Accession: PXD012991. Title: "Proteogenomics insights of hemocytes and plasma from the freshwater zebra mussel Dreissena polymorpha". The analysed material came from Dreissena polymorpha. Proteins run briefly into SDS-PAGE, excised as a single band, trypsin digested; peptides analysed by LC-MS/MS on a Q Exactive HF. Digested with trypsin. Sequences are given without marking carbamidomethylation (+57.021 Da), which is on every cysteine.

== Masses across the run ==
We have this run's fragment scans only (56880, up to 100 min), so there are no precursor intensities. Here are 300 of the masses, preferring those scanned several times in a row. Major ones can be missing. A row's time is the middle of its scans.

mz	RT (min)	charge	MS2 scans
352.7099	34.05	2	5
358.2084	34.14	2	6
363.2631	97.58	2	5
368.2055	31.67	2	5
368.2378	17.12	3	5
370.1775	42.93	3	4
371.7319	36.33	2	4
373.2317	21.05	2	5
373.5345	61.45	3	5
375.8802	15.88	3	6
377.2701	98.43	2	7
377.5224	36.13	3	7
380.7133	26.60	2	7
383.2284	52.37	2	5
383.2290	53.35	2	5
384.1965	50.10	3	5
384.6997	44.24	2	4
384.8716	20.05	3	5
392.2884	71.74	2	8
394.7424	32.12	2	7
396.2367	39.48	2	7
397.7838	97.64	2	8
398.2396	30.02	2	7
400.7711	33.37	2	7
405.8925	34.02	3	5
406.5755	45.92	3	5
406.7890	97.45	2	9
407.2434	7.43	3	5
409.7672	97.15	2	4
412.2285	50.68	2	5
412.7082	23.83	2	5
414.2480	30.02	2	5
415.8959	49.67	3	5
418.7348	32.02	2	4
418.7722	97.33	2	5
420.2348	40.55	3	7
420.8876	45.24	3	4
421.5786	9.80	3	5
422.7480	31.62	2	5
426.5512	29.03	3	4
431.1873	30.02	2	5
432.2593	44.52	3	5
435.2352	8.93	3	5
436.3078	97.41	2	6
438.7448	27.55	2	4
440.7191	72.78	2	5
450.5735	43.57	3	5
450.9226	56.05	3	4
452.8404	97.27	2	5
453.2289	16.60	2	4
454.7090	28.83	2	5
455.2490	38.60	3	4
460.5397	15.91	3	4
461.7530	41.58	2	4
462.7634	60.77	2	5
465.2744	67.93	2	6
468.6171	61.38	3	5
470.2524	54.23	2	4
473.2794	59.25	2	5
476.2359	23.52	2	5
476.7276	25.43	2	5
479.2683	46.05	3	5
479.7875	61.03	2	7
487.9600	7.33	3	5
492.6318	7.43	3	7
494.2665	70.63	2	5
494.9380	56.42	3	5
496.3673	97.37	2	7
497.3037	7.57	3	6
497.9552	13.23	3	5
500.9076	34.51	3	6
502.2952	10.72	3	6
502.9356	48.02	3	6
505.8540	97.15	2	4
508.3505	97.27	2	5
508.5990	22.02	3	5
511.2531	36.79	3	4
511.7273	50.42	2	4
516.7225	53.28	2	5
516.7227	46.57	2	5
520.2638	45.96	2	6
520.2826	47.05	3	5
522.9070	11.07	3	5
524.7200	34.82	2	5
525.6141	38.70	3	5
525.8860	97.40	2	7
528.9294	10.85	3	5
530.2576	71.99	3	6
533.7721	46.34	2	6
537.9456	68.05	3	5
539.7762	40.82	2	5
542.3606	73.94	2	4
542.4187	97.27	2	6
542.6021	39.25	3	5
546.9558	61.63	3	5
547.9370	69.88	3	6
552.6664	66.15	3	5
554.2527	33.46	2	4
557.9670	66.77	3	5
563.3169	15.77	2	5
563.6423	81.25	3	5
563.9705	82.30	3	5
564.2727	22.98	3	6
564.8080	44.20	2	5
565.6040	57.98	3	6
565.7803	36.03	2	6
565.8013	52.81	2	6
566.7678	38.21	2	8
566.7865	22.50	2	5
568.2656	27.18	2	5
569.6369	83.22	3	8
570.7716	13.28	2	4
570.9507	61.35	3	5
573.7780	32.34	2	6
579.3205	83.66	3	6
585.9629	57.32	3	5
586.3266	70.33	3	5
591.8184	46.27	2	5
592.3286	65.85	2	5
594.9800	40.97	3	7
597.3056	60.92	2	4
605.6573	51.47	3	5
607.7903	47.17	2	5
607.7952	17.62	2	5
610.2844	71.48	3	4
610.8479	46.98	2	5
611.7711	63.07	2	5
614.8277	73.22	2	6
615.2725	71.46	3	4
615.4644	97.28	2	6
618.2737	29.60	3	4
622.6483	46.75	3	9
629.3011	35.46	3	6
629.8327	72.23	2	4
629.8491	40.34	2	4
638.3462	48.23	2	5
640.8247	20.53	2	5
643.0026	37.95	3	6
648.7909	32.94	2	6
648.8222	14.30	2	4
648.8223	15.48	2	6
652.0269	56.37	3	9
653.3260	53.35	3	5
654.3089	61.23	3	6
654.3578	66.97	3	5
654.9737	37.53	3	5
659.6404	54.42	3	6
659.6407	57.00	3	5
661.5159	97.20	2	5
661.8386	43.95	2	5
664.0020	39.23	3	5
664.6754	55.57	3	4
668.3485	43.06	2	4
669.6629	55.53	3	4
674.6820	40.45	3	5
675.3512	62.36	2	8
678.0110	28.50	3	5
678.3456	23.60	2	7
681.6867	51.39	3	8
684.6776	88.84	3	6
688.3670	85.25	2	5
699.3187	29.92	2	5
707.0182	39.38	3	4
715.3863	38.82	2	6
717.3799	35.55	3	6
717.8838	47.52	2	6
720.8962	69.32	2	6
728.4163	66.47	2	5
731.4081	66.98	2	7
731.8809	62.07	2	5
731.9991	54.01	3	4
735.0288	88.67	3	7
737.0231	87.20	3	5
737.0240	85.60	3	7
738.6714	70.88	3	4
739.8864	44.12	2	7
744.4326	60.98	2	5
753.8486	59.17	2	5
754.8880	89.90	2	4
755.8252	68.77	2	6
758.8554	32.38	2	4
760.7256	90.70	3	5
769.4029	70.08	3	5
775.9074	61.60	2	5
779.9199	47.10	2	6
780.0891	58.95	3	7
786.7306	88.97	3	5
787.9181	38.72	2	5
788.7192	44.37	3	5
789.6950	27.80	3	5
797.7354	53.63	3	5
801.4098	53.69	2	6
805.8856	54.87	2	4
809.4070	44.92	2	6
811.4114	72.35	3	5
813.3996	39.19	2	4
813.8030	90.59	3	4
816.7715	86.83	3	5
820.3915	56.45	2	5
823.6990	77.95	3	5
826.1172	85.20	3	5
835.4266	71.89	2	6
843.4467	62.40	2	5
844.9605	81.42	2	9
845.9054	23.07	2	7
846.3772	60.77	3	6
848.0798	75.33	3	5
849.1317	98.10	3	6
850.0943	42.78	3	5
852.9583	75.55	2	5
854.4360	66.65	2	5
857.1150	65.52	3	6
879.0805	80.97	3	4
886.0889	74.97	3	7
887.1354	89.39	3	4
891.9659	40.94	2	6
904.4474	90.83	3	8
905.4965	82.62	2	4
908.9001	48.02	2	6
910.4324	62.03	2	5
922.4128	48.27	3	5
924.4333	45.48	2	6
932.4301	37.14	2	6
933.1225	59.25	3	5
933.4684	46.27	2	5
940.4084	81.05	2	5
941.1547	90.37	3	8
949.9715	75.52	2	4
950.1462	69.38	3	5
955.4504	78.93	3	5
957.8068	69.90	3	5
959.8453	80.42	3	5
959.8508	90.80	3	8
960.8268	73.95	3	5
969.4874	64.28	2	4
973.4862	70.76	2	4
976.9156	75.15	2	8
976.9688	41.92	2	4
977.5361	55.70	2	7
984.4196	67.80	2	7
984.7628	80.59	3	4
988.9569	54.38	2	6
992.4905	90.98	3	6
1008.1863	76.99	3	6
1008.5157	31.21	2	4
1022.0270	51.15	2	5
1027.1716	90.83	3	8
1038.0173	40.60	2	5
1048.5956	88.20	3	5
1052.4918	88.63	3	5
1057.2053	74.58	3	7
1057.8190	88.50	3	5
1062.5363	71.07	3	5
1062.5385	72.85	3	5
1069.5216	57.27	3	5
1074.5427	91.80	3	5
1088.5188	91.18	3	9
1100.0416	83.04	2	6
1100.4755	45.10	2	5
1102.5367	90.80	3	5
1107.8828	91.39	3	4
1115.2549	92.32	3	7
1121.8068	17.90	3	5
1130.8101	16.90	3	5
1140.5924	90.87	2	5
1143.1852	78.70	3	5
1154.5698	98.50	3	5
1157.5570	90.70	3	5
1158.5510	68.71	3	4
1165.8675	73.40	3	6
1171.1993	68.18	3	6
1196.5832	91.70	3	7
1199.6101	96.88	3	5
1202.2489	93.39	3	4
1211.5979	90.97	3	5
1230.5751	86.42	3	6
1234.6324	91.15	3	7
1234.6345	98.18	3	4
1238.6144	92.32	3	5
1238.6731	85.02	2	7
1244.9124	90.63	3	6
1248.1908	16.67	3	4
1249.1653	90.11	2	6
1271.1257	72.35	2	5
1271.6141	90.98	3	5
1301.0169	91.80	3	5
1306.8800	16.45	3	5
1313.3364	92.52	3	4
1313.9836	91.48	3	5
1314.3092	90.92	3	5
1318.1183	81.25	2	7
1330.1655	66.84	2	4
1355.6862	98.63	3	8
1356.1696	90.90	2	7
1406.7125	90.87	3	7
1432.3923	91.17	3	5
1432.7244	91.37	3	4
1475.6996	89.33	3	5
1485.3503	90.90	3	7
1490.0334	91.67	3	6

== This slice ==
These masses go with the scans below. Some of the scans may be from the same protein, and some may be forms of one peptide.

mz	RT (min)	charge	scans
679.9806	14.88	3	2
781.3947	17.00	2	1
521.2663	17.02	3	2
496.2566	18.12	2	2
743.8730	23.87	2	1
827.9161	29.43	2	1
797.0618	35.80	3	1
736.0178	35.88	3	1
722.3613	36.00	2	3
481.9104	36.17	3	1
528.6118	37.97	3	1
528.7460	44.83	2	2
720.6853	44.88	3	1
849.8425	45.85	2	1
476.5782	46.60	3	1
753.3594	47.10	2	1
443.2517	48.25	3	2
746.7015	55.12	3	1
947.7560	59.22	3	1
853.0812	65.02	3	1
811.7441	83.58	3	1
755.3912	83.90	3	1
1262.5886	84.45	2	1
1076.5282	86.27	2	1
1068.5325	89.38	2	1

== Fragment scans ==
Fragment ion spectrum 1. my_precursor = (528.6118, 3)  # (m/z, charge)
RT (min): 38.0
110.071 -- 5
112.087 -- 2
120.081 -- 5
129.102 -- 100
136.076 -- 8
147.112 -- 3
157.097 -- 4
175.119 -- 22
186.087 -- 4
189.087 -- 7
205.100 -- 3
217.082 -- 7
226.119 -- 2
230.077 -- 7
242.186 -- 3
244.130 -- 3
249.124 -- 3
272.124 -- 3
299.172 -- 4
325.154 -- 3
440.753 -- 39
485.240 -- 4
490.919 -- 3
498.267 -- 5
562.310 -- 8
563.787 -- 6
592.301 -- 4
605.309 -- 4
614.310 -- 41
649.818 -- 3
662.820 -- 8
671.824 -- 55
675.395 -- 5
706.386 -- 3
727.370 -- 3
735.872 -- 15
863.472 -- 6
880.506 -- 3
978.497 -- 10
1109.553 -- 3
Matched peaks: 175.119 y1; 880.506 y7; 440.753 y7++; 498.267 y8++; 563.787 y9++; 614.310 y10++; 671.824 y11++; 735.872 y12++; 490.919 y12+++; 242.186 b2; 562.310 y4-NH3; 675.395 y5-NH3; 863.472 y7-NH3; 978.497 y8-NH3; 605.309 y10-H2O++; 662.820 y11-H2O++; 189.087 int. ST; 217.082 int. DT; 244.130 int. KD; 249.124 int. TF; 112.087 immonium R-NH3; 120.081 immonium F
Top candidate: IKDTMDSTLTFRR
Confidence: very high
Could also be: none

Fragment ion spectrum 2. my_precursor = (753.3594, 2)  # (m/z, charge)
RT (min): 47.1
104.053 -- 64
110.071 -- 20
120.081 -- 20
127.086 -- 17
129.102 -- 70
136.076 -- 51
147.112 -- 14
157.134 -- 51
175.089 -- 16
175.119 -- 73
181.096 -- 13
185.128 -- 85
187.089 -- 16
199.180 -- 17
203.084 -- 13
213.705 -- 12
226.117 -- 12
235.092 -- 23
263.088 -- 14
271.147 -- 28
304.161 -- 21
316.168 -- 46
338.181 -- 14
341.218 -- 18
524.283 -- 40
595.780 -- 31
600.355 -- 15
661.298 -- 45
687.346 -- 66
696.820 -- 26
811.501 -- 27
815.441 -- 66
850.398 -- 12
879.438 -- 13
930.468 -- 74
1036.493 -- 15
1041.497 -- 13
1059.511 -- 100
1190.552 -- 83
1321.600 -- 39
Matched peaks: 175.119 y1; 338.181 y2; 524.283 y4; 687.346 y5; 815.441 y6; 930.468 y7; 1059.511 y8; 1190.552 y9; 595.780 y9++; 1321.600 y10; 661.298 y10++; 696.820 y11++; 185.128 b2; 316.168 b3; 1041.497 y8-H2O; 157.134 a2; 175.089 int. AM-CO; 203.084 int. AM; 235.092 int. MM-CO; 263.088 int. MM; 104.053 immonium M; 136.076 immonium Y
Top candidate: LAMMEDKYSVYR
Confidence: very high
Could also be: none

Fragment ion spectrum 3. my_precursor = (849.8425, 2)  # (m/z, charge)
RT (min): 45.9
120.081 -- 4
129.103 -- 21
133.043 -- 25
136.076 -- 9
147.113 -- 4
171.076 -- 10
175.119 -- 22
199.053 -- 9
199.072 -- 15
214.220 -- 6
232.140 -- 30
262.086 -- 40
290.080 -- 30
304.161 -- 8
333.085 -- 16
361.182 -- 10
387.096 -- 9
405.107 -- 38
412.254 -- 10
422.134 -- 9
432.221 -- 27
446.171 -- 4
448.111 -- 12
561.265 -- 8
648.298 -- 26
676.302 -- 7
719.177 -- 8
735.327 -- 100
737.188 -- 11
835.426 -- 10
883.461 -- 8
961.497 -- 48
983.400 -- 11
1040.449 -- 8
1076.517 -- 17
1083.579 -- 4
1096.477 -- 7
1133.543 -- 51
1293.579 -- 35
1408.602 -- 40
Matched peaks: 175.119 y1; 232.140 y2; 361.182 y3; 432.221 y4; 561.265 y5; 648.298 y6; 735.327 y7; 961.497 y9; 1076.517 y10; 1133.543 y11; 1293.579 y12; 1408.602 y13; 290.080 b2; 405.107 b3; 737.188 b6; 387.096 b3-H2O; 719.177 b6-H2O; 133.043 a1; 262.086 a2; 333.085 int. DCG; 446.171 int. CGDL; 448.111 int. DCGD
Top candidate: CEDCGDLLSSEAEGR selected as M+1
Confidence: high
Could also be: none

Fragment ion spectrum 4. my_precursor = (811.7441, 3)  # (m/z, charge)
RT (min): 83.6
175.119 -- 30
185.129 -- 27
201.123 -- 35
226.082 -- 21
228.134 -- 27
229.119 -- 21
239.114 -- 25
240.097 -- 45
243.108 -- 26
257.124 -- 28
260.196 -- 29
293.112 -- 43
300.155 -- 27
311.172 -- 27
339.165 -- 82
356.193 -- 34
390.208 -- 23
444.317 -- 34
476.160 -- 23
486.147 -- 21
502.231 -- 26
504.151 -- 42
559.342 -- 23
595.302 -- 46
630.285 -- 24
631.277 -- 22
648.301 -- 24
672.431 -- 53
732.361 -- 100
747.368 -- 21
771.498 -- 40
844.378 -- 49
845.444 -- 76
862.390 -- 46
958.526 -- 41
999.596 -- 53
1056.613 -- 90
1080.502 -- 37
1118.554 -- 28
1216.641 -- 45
Matched peaks: 260.196 y2; 444.317 y4; 559.342 y5; 672.431 y6; 771.498 y7; 999.596 y9; 1056.613 y10; 1216.641 y11; 257.124 b2; 356.193 b3; 648.301 b5; 747.368 b6; 862.390 b7; 239.114 b2-H2O; 240.097 b2-NH3; 339.165 b3-NH3; 502.231 b4-NH3; 630.285 b5-H2O; 631.277 b5-NH3; 844.378 b7-H2O; 185.129 int. AL; 201.123 int. EV-CO; 228.134 int. QV; 229.119 int. EV; 243.108 int. NQ; 293.112 int. YE; 300.155 int. LDA
Top candidate: QQVYEVDLNQCGPMVLDALIK
Confidence: very high
Could also be: none

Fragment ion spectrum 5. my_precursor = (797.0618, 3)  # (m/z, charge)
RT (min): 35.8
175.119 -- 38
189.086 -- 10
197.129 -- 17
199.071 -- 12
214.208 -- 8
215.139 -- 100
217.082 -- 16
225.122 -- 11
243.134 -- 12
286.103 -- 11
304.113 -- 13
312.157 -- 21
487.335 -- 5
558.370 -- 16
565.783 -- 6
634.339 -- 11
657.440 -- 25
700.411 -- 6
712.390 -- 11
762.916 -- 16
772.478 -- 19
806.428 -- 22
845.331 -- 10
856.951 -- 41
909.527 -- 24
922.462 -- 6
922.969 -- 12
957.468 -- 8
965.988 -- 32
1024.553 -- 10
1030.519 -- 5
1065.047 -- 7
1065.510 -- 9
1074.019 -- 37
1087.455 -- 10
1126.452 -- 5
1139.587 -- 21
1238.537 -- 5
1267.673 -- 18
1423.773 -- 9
Matched peaks: 175.119 y1; 487.335 y4; 558.370 y5; 657.440 y6; 772.478 y7; 909.527 y8; 1024.553 y9; 1139.587 y10; 1267.673 y11; 634.339 y11++; 1423.773 y13; 712.390 y13++; 762.916 y14++; 806.428 y15++; 856.951 y16++; 922.462 y17++; 965.988 y18++; 1030.519 y19++; 1074.019 y20++; 243.134 b2; 957.468 y18-NH3++; 1065.510 y20-NH3++; 225.122 b2-H2O; 312.157 b3-H2O; 215.139 a2; 189.086 int. TS; 199.071 int. SE-H2O; 217.082 int. SE; 286.103 int. SES-H2O; 304.113 int. SES; 922.969 y17++ 13C
Top candidate: EISESMTSTGVKDDHDVAALKR
Confidence: very high
Could also be: none

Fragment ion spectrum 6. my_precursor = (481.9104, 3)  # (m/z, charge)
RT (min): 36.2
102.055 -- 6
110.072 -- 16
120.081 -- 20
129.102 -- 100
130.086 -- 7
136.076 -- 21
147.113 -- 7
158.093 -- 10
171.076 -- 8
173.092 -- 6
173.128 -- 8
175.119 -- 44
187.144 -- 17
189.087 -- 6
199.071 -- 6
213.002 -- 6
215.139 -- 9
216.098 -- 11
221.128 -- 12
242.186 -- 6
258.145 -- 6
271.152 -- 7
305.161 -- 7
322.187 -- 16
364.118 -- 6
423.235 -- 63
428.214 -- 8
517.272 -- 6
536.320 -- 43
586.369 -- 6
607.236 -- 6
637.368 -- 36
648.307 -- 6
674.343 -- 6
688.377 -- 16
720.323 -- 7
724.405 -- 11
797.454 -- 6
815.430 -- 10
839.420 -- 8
Matched peaks: 175.119 y1; 322.187 y2; 423.235 y3; 536.320 y4; 637.368 y5; 724.405 y6; 839.420 y7; 242.186 b2; 720.323 b6; 158.093 y1-NH3; 305.161 y2-NH3; 171.076 int. ST-H2O; 187.144 int. TL-CO; 189.087 int. ST; 215.139 int. TL; 364.118 int. DTM[+15.9949]; 120.081 immonium F
Top candidate: IKDTM[+15.9949]DSTLTFR
Confidence: very high
Could also be: none

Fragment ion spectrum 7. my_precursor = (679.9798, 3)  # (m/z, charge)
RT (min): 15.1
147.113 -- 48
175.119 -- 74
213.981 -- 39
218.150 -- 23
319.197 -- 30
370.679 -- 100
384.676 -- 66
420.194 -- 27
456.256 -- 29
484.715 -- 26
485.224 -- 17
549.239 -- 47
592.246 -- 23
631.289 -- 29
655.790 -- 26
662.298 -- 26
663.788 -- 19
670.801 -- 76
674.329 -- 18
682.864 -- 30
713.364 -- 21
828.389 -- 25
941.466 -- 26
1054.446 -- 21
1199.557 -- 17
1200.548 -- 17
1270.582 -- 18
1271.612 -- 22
Matched peaks: 147.113 y1; 218.150 y2; 319.197 y3; 456.256 y4; 713.364 y6; 828.389 y7; 941.466 y8; 1199.557 y10; 1270.582 y11; 631.289 b5; 384.676 b6++; 420.194 b7++; 484.715 b8++; 549.239 b9++
Top candidate: KMQQDHAEELDQEHTAK
Confidence: very high
Could also be: none

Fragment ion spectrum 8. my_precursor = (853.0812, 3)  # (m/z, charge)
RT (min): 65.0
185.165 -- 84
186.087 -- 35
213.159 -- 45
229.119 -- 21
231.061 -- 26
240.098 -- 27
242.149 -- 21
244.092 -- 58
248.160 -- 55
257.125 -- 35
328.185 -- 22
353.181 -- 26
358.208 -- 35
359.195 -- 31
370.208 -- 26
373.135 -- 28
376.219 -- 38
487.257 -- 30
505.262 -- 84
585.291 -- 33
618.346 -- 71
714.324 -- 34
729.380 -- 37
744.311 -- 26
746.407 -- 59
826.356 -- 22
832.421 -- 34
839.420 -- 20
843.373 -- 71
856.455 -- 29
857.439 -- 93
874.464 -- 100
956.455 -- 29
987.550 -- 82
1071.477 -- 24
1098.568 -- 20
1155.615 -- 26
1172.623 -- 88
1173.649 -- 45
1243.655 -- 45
Matched peaks: 248.160 y2; 376.219 y3; 505.262 y4; 618.346 y5; 746.407 y6; 874.464 y7; 987.550 y8; 1172.623 y10; 1243.655 y11; 213.159 b2; 328.185 b3; 585.291 b5; 714.324 b6; 843.373 b7; 956.455 b8; 1071.477 b9; 358.208 y3-H2O; 359.195 y3-NH3; 487.257 y4-H2O; 729.380 y6-NH3; 856.455 y7-H2O; 857.439 y7-NH3; 1098.568 y9-NH3; 1155.615 y10-NH3; 826.356 b7-NH3; 185.165 a2; 186.087 int. GQ; 229.119 int. ID; 231.061 int. DD; 242.149 int. QI; 244.092 int. DQ; 257.125 int. QQ; 370.208 int. QIQ; 373.135 int. DQE
Top candidate: VIDQEEELDDQAGQIQQLEQTK
Confidence: very high
Could also be: none

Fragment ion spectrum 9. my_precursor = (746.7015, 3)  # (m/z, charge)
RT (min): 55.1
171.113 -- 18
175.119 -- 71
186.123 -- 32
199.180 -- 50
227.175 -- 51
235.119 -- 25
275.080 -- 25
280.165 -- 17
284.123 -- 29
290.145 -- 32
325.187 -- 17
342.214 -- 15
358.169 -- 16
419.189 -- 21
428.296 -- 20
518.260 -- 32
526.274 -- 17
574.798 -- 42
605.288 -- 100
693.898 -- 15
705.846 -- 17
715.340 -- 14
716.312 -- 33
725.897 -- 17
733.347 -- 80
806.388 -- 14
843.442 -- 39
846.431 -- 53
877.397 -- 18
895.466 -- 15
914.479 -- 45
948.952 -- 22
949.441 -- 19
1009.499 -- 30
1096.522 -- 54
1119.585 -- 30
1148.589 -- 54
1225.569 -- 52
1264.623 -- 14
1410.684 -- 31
Matched peaks: 175.119 y1; 290.145 y2; 419.189 y3; 518.260 y4; 605.288 y5; 733.347 y6; 846.431 y7; 1009.499 y8; 1096.522 y9; 1225.569 y10; 1410.684 y12; 705.846 y12++; 948.952 y16++; 171.113 b2; 342.214 b3; 358.169 b6++; 325.187 b3-NH3; 186.123 int. GK
Top candidate: GIK[+43.0058]EEDIGKESYLQSVEDR
Confidence: high
Could also be: none

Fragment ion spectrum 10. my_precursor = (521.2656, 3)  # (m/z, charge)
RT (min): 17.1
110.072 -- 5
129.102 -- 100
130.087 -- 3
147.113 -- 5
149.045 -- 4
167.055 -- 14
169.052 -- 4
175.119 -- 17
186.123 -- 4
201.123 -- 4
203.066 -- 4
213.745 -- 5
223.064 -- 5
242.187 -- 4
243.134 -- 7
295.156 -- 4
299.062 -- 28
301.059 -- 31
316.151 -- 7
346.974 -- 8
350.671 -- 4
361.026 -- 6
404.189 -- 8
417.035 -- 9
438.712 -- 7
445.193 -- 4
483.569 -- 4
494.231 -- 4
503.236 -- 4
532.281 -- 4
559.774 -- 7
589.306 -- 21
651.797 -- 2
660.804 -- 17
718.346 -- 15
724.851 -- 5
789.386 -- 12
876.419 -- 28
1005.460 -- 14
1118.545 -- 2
Matched peaks: 175.119 y1; 404.189 y3; 532.281 y4; 589.306 y5; 295.156 y5++; 718.346 y6; 789.386 y7; 876.419 y8; 438.712 y8++; 1005.460 y9; 503.236 y9++; 1118.545 y10; 559.774 y10++; 660.804 y12++; 724.851 y13++; 483.569 y13+++; 242.187 b2; 350.671 y6-H2O++; 494.231 y9-H2O++; 651.797 y12-H2O++; 186.123 int. GK; 203.066 int. SD; 243.134 int. LE; 316.151 int. SDL; 445.193 int. SDLE
Top candidate: LKSDLESAEGKNDR
Confidence: very high
Could also be: none

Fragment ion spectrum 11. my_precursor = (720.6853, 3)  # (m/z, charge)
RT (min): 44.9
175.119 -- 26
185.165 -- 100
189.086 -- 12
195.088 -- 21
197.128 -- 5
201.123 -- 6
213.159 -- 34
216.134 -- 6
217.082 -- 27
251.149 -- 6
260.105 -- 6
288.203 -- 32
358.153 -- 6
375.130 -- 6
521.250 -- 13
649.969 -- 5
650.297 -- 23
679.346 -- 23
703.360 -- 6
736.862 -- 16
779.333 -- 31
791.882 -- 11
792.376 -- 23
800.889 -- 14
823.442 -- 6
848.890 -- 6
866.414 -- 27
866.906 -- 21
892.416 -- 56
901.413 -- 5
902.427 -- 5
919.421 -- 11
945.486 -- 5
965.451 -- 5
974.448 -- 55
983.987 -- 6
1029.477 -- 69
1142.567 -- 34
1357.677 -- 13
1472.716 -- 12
Matched peaks: 175.119 y1; 521.250 y4; 650.297 y5; 779.333 y6; 892.416 y7; 1029.477 y8; 1142.567 y9; 1357.677 y11; 679.346 y11++; 1472.716 y12; 736.862 y12++; 800.889 y13++; 866.414 y14++; 974.448 y16++; 649.969 y16+++; 213.159 b2; 791.882 y13-H2O++; 792.376 y13-NH3++; 965.451 y16-H2O++; 185.165 a2; 189.086 int. SE-CO; 216.134 int. SK; 217.082 int. SE; 251.149 int. LH; 260.105 int. MQ; 375.130 int. MQD
Top candidate: LVSEMQDSKLHLEEQMSR
Confidence: very high
Could also be: none

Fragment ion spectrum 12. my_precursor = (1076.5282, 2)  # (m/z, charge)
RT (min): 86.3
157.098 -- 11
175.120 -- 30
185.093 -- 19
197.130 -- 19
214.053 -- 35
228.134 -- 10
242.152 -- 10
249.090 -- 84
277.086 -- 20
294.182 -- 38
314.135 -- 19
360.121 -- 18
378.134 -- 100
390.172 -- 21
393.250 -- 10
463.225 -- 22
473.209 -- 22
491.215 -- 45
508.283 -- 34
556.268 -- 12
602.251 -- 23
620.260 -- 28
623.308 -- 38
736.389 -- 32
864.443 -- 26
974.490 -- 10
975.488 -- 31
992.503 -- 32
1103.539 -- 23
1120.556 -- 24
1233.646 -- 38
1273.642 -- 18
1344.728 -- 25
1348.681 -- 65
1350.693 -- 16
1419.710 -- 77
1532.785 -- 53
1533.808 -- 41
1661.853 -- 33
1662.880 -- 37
Matched peaks: 294.182 y2; 393.250 y3; 508.283 y4; 623.308 y5; 736.389 y6; 864.443 y7; 992.503 y8; 1120.556 y9; 1233.646 y10; 1348.681 y11; 1419.710 y12; 1532.785 y13; 1661.853 y14; 249.090 b2; 378.134 b3; 491.215 b4; 620.260 b5; 974.490 y8-H2O; 975.488 y8-NH3; 1103.539 y9-NH3; 185.093 b2-CH4SO; 314.135 b3-CH4SO; 360.121 b3-H2O; 473.209 b4-H2O; 602.251 b5-H2O; 463.225 a4; 242.152 int. LQ; 277.086 int. M[+15.9949]E; 390.172 int. M[+15.9949]EL
Top candidate: TM[+15.9949]ELELADLQQQLDDVFK
Confidence: very high
Could also be: none

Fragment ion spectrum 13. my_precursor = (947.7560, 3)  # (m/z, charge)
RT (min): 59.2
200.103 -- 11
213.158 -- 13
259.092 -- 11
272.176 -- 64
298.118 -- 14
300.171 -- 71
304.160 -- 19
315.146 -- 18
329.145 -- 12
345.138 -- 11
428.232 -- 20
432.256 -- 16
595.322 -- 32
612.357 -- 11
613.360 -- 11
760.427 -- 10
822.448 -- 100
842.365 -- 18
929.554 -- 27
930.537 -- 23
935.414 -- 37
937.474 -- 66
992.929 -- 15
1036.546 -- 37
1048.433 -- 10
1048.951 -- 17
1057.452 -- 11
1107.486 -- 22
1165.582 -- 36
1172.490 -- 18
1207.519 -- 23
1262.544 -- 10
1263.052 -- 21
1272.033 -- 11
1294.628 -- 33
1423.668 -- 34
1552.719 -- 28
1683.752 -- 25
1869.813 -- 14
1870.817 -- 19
Matched peaks: 304.160 y2; 432.256 y3; 595.322 y4; 822.448 y7; 937.474 y8; 1036.546 y9; 1165.582 y10; 1294.628 y11; 1423.668 y12; 1552.719 y13; 1683.752 y14; 1869.813 y16; 935.414 y16++; 992.929 y17++; 1107.486 y19++; 1207.519 y21++; 300.171 b2; 428.232 b3; 1048.433 y18-NH3++; 1262.544 y22-H2O++; 1263.052 y22-NH3++; 272.176 a2; 200.103 int. QA; 259.092 int. EE; 315.146 int. WQ; 329.145 int. QAE; 345.138 int. TQD; 1870.817 y16 13C
Top candidate: LWQAETQDGEMEEEEVDGGIYKER
Confidence: very high
Could also be: none

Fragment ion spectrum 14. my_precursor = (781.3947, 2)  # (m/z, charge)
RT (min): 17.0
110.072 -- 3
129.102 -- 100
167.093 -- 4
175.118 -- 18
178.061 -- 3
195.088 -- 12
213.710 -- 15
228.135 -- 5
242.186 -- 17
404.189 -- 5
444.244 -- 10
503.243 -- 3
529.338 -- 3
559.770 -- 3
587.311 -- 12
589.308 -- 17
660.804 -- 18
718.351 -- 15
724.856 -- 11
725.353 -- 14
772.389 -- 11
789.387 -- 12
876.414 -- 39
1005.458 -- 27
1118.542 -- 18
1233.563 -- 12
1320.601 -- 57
The same neutral mass as scan 10, at another charge and at about the same time. Recurring here: scan 10's y6, y7, y8, y9, y10, y10++, y12++ and y13++.
Matched peaks: 175.118 y1; 404.189 y3; 589.308 y5; 718.351 y6; 789.387 y7; 876.414 y8; 1005.458 y9; 1118.542 y10; 559.770 y10++; 1233.563 y11; 1320.601 y12; 660.804 y12++; 724.856 y13++; 242.186 b2; 444.244 b4; 772.389 p-H2O++; 725.353 y13++ 13C
Top candidate: LKSDLESAEGKNDR
Confidence: very high
Could also be: none

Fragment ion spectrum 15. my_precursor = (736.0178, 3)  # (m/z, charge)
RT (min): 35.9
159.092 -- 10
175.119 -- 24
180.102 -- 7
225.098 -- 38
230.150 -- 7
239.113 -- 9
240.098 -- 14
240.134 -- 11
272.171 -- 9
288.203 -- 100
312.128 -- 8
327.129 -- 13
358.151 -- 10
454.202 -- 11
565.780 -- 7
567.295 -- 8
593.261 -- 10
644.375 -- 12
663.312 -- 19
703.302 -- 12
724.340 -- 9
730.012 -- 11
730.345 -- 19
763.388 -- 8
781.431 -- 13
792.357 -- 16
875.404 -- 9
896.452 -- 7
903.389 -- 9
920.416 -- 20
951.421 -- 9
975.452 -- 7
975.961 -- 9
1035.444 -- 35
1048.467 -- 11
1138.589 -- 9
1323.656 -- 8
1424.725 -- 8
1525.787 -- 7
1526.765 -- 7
Matched peaks: 175.119 y1; 288.203 y2; 663.312 y5; 792.357 y6; 920.416 y7; 1035.444 y8; 875.404 y14++; 975.452 y16++; 903.389 y7-NH3; 239.113 b2-H2O; 240.098 b2-NH3; 327.129 b3-NH3; 896.452 b8-H2O; 730.012 p-H2O+++; 730.345 p-NH3+++; 975.961 y16++ 13C
Top candidate: QQSLKEAEEKDQEMEDLR
Confidence: high
Could also be: none

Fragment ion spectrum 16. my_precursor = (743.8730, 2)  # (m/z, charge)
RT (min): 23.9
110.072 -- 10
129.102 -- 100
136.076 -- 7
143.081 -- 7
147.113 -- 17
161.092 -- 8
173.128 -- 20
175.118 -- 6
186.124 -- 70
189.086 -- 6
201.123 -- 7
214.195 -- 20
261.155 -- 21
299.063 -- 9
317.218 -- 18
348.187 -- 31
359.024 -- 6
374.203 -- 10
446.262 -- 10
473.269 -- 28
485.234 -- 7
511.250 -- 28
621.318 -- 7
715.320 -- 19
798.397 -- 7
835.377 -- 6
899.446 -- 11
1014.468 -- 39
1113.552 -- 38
Matched peaks: 147.113 y1; 261.155 y3; 348.187 y4; 511.250 y5; 798.397 y8; 899.446 y9; 1014.468 y10; 1113.552 y11; 621.318 y12++; 189.086 b2; 374.203 b4; 473.269 b5; 129.102 y1-H2O; 186.124 y2-H2O; 161.092 a2; 173.128 int. TV-CO; 201.123 int. TV; 136.076 immonium Y
Top candidate: STGKVDTSTVYSGGK
Confidence: very high
Could also be: none

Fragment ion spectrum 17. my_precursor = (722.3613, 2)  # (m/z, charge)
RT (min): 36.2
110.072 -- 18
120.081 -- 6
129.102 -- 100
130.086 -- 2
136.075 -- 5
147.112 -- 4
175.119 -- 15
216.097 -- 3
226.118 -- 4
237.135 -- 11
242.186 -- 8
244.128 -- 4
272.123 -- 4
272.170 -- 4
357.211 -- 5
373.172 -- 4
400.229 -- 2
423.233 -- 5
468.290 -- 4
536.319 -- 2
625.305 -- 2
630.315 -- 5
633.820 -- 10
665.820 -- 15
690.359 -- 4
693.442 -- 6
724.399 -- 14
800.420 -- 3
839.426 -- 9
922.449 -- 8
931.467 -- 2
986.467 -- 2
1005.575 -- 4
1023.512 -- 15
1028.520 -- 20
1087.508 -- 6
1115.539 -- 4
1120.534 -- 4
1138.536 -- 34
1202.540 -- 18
Same neutral mass as scan 6, at another charge and at about the same time. Shared peaks include that scan's b2, y1, y3, y4, y6 and y7.
Matched peaks: 175.119 y1; 423.233 y3; 536.319 y4; 724.399 y6; 839.426 y7; 986.467 y8; 1087.508 y9; 1202.540 y10; 665.820 y11++; 242.186 b2; 357.211 b3; 1023.512 y9-CH4SO; 1138.536 y10-CH4SO; 633.820 y11-CH4SO++; 690.359 p-CH4SO++; 120.081 immonium F
Top candidate: IKDTM[+15.9949]DSTLTFR
Confidence: very high
Could also be: none

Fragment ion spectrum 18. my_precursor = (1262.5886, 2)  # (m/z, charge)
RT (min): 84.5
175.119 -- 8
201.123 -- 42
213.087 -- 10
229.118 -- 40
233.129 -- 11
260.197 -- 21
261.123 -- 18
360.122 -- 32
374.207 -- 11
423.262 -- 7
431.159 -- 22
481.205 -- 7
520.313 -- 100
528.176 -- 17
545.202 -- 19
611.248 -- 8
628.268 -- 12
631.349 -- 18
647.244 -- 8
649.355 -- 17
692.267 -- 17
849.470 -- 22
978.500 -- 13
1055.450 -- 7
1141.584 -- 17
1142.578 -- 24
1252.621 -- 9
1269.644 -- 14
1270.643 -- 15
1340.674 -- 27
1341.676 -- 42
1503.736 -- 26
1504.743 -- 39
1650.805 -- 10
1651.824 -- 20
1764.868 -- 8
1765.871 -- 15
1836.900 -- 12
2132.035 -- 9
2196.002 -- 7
Matched peaks: 260.197 y2; 423.262 y3; 520.313 y4; 649.355 y5; 849.470 y7; 1141.584 y9; 1269.644 y10; 1340.674 y11; 1503.736 y12; 1650.805 y13; 2196.002 y18; 229.118 b2; 631.349 y5-H2O; 1252.621 y10-NH3; 201.123 a2; 213.087 int. PD; 233.129 int. PY-CO; 261.123 int. PY; 360.122 int. PDM[+15.9949]; 374.207 int. PYL; 431.159 int. PDM[+15.9949]A; 1142.578 y9 13C; 1270.643 y10 13C; 1341.676 y11 13C; 1504.743 y12 13C
Top candidate: DLVPDM[+15.9949]AN[+0.9840]FYAQYESIEPYLK selected as M+1
Confidence: moderate
Could also be: DLVPDM[+15.9949]ANFYAQYESIEPYLK selected as M+2 [very low]
Deamidation and a 13C precursor both add about 1 Da.

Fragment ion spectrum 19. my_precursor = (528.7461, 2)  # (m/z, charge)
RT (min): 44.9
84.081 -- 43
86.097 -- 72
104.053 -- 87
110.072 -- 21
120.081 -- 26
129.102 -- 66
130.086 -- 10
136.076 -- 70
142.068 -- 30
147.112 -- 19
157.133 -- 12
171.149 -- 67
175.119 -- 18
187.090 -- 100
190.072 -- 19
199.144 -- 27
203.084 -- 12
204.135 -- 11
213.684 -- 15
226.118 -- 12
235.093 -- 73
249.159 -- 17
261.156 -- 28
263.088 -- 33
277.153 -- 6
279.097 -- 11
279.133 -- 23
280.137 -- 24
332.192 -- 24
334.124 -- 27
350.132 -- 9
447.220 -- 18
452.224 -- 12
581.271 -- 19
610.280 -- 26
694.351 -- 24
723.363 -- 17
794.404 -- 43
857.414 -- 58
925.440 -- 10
Matched peaks: 147.112 y1; 261.156 y2; 332.192 y3; 447.220 y4; 723.363 y6; 794.404 y7; 925.440 y8; 263.088 b2; 334.124 b3; 129.102 y1-H2O; 130.086 y1-NH3; 235.093 a2; 203.084 int. MA; 249.159 int. LY-CO; 277.153 int. LY; 279.097 int. YD; 350.132 int. YDA; 84.081 immonium K-NH3; 86.097 immonium L/I; 104.053 immonium M; 136.076 immonium Y
Top candidate: MMALYDANK
Confidence: very high
Could also be: none
Apparently also in the isolation window: VVYLENYR, charge 2, m/z 528.28; its peaks: 175.119 y1; 199.144 b2; 452.224 y3; 581.271 y4; 694.351 y5; 857.414 y6

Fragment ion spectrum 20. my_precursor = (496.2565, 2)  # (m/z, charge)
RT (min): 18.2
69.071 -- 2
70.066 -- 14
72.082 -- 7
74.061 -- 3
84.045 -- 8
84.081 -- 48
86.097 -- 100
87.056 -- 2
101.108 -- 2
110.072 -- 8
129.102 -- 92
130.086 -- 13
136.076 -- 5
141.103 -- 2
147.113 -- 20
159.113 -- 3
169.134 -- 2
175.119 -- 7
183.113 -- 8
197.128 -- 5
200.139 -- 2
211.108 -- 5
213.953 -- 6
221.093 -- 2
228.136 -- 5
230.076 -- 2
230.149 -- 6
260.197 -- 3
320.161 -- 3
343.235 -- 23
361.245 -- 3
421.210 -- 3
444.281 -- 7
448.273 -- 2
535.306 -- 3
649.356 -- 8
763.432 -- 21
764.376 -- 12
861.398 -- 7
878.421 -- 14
Matched peaks: 147.113 y1; 260.197 y2; 361.245 y3; 448.273 y4; 535.306 y5; 649.356 y6; 764.376 y7; 878.421 y8; 228.136 b2; 129.102 y1-H2O; 130.086 y1-NH3; 343.235 y3-H2O; 861.398 y8-NH3; 211.108 b2-NH3; 200.139 a2; 230.076 int. ND; 74.061 immonium T; 84.081 immonium K-NH3; 86.097 immonium L/I; 87.056 immonium N; 101.108 immonium K
Top candidate: INDNSSTLK
Confidence: very high
Could also be: none

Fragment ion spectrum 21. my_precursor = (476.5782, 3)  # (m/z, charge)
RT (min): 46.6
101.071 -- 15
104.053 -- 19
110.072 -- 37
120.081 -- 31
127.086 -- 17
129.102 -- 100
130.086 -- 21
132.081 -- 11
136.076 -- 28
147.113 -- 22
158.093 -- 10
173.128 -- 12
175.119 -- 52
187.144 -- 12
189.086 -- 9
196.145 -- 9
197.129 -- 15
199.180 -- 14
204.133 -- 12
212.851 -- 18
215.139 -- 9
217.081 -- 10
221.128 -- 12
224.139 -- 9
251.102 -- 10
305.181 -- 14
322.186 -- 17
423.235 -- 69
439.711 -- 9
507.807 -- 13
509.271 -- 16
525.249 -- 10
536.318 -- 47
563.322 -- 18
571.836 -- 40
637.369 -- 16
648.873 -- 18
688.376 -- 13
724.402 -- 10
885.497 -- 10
Against scan 17, the neutral mass is about 16.00 Da lighter. Recurring here: that scan's y1, y3, y4 and y6.
Matched peaks: 175.119 y1; 322.186 y2; 423.235 y3; 536.318 y4; 637.369 y5; 724.402 y6; 158.093 y1-NH3; 104.053 immonium M; 120.081 immonium F
Top candidate: IKDTMDSTLTFR
Confidence: very high
Could also be: none

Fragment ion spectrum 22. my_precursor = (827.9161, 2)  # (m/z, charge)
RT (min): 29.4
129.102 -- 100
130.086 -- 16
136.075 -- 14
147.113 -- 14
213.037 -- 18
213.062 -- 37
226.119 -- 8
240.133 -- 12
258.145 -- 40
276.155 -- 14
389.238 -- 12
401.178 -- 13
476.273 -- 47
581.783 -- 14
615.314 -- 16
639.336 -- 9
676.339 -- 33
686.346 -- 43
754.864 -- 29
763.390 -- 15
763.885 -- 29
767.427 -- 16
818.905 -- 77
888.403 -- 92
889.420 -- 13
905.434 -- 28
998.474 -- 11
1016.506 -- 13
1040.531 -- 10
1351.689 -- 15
Matched peaks: 147.113 y1; 276.155 y2; 389.238 y3; 476.273 y4; 639.336 y5; 767.427 y6; 1040.531 y9; 763.390 y13++; 401.178 b3; 615.314 b5; 686.346 b6; 888.403 b8; 1016.506 b9; 754.864 b13++; 129.102 y1-H2O; 130.086 y1-NH3; 258.145 y2-H2O; 1351.689 y12-H2O; 676.339 y12-H2O++; 998.474 b9-H2O; 581.783 b10-NH3++; 818.905 p-H2O++; 136.075 immonium Y
Top candidate: ERDTLASDKYSLEK
Confidence: very high
Could also be: none

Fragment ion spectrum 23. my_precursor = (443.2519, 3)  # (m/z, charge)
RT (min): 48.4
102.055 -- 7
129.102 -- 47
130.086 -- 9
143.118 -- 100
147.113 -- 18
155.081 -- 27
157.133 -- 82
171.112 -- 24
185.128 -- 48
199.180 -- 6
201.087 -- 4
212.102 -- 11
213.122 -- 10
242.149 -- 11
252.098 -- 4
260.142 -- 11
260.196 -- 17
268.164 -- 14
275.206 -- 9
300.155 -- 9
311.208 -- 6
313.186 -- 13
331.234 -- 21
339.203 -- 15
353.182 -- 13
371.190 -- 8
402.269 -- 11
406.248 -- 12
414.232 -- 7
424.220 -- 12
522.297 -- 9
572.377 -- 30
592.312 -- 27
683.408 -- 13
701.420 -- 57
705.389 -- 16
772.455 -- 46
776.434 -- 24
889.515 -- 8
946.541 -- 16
Matched peaks: 147.113 y1; 275.206 y2; 406.248 y3; 592.312 y5; 705.389 y6; 776.434 y7; 889.515 y8; 946.541 y9; 522.297 y10++; 171.112 b2; 129.102 y1-H2O; 130.086 y1-NH3; 143.118 a2; 242.149 int. GLA; 268.164 int. PGL; 300.155 int. IGE; 339.203 int. PGLA; 371.190 int. AIGE; 102.055 immonium E
Top candidate: GLNPGLAIGEMKK
Confidence: very high
Could also be: none

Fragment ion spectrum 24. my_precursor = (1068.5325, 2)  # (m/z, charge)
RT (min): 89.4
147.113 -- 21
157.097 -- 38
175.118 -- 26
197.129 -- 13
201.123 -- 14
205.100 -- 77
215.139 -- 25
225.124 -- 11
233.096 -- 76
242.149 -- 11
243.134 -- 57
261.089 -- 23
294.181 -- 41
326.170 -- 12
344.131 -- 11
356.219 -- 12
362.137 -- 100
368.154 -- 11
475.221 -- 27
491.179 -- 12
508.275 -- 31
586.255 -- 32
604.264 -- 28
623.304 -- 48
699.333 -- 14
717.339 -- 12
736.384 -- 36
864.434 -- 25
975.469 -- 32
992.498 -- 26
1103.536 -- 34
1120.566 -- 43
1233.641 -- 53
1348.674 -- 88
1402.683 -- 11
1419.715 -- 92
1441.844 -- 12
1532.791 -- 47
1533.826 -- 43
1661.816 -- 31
Against scan 12, the neutral mass is about 15.99 Da lighter. Shared peaks include scan 12's y6, y7, y8, y9, y10, y11, y12 and y13. Moved by the same mass: scan 12's b2 to 233.096, b3 to 362.137, b4 to 475.221, b5 to 604.264.
Matched peaks: 147.113 y1; 294.181 y2; 508.275 y4; 623.304 y5; 736.384 y6; 864.434 y7; 992.498 y8; 1120.566 y9; 1233.641 y10; 1348.674 y11; 1419.715 y12; 1532.791 y13; 1661.816 y14; 233.096 b2; 362.137 b3; 475.221 b4; 604.264 b5; 717.339 b6; 975.469 y8-NH3; 1103.536 y9-NH3; 1402.683 y12-NH3; 344.131 b3-H2O; 586.255 b5-H2O; 699.333 b6-H2O; 205.100 a2; 215.139 int. EL-CO; 225.124 int. EL-H2O; 242.149 int. LQ; 243.134 int. EL; 261.089 int. ME; 356.219 int. LEL
Top candidate: TMELELADLQQQLDDVFK
Confidence: very high
Could also be: none

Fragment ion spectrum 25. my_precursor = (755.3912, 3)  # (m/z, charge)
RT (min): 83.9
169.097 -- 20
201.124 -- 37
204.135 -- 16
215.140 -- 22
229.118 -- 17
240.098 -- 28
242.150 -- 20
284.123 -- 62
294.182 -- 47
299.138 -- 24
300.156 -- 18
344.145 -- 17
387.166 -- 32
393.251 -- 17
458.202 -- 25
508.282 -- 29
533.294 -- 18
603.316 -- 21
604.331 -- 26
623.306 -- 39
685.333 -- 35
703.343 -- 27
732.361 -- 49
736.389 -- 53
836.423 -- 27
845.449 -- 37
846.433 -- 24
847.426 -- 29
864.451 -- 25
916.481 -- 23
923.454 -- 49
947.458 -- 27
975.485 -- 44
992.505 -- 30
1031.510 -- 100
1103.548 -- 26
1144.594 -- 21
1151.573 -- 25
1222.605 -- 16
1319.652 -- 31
Compared with scan 24, the neutral mass is about 128.10 Da heavier. Recurring here: that scan's y2, y4, y5, y6, y7 and y8. Shifted by that mass: scan 24's b4 to 603.316 (b5 here), b5 to 732.361 (b6 here), b6 to 845.449 (b7 here).
Matched peaks: 294.182 y2; 393.251 y3; 508.282 y4; 623.306 y5; 736.389 y6; 864.451 y7; 992.505 y8; 603.316 b5; 732.361 b6; 845.449 b7; 916.481 b8; 1031.510 b9; 1144.594 b10; 846.433 y7-H2O; 847.426 y7-NH3; 975.485 y8-NH3; 1103.548 y9-NH3; 201.124 int. DL-CO; 229.118 int. DL; 242.150 int. LQ; 300.156 int. LAD; 344.145 int. LDD
Top candidate: KTMELELADLQQQLDDVFK
Confidence: very high
Could also be: none

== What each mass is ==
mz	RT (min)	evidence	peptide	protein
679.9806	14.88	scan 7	KMQQDHAEELDQEHTAK	Myosin motor domain-containing protein (A0A9D4MHX9)
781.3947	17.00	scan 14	LKSDLESAEGKNDR	Myosin motor domain-containing protein (A0A9D4MHX9)
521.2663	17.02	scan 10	LKSDLESAEGKNDR	Myosin motor domain-containing protein (A0A9D4MHX9)
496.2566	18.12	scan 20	INDNSSTLK	Succinate dehydrogenase [ubiquinone] iron-sulfur subunit, mitochondrial (A0A9D4JRV0)
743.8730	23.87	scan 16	STGKVDTSTVYSGGK	Band 7 domain-containing protein (A0A9D4CBW5)
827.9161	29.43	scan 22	ERDTLASDKYSLEK	Myosin motor domain-containing protein (A0A9D4MHX9)
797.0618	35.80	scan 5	EISESMTSTGVKDDHDVAALKR	Myosin motor domain-containing protein (A0A9D4MHX9)
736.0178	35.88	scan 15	QQSLKEAEEKDQEMEDLR	Myosin motor domain-containing protein (A0A9D4MHX9)
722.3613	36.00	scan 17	IKDTM[+15.9949]DSTLTFR	Succinate dehydrogenase [ubiquinone] iron-sulfur subunit, mitochondrial (A0A9D4JRV0)
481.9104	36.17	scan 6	IKDTM[+15.9949]DSTLTFR	Succinate dehydrogenase [ubiquinone] iron-sulfur subunit, mitochondrial (A0A9D4JRV0)
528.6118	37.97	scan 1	IKDTMDSTLTFRR	Succinate dehydrogenase [ubiquinone] iron-sulfur subunit, mitochondrial (A0A9D4JRV0)
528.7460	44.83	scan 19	MMALYDANK	Succinate dehydrogenase [ubiquinone] iron-sulfur subunit, mitochondrial (A0A9D4JRV0)
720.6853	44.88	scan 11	LVSEMQDSKLHLEEQMSR	Myosin motor domain-containing protein (A0A9D4MHX9)
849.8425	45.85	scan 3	CEDCGDLLSSEAEGR selected as M+1	LIM zinc-binding domain-containing protein (A0A9D4ELF1)
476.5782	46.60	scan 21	IKDTMDSTLTFR	Succinate dehydrogenase [ubiquinone] iron-sulfur subunit, mitochondrial (A0A9D4JRV0)
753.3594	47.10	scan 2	LAMMEDKYSVYR	Succinate dehydrogenase [ubiquinone] iron-sulfur subunit, mitochondrial (A0A9D4JRV0)
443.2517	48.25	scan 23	GLNPGLAIGEMKK	Succinate dehydrogenase [ubiquinone] iron-sulfur subunit, mitochondrial (A0A9D4JRV0)
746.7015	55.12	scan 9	GIK[+43.0058]EEDIGKESYLQSVEDR	Succinate dehydrogenase [ubiquinone] iron-sulfur subunit, mitochondrial (A0A9D4JRV0)
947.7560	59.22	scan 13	LWQAETQDGEMEEEEVDGGIYKER	Myosin motor domain-containing protein (A0A9D4MHX9)
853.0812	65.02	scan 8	VIDQEEELDDQAGQIQQLEQTK	Myosin motor domain-containing protein (A0A9D4MHX9)
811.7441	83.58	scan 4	QQVYEVDLNQCGPMVLDALIK	Succinate dehydrogenase [ubiquinone] iron-sulfur subunit, mitochondrial (A0A9D4JRV0)
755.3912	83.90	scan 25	KTMELELADLQQQLDDVFK	Myosin motor domain-containing protein (A0A9D4MHX9)
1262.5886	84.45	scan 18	DLVPDM[+15.9949]AN[+0.9840]FYAQYESIEPYLK selected as M+1 (uncertain)	Succinate dehydrogenase [ubiquinone] iron-sulfur subunit, mitochondrial (A0A9D4JRV0)
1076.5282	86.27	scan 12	TM[+15.9949]ELELADLQQQLDDVFK	Myosin motor domain-containing protein (A0A9D4MHX9)
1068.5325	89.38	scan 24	TMELELADLQQQLDDVFK	Myosin motor domain-containing protein (A0A9D4MHX9)

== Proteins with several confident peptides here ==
- Scans 1, 2, 4, 6, 9, 17, 18, 19, 20, 21 and 23: 9 peptides of Succinate dehydrogenase [ubiquinone] iron-sulfur subunit, mitochondrial (DPMN_124049, A0A9D4JRV0). These scans cover residues 55-88, 114-122, 134-154, 157-175, 229-240 and 254-275 of its 286 residues.
- Scans 5, 7, 8, 10, 11, 12, 13, 14, 15, 22, 24 and 25: 10 peptides of Myosin motor domain-containing protein (DPMN_000729, A0A9D4MHX9). These scans cover residues 1644-1667, 1681-1697, 1728-1745, 1780-1793, 1798-1811, 1815-1836, 1845-1866, 1878-1895 and 2001-2019 of its 2023 residues.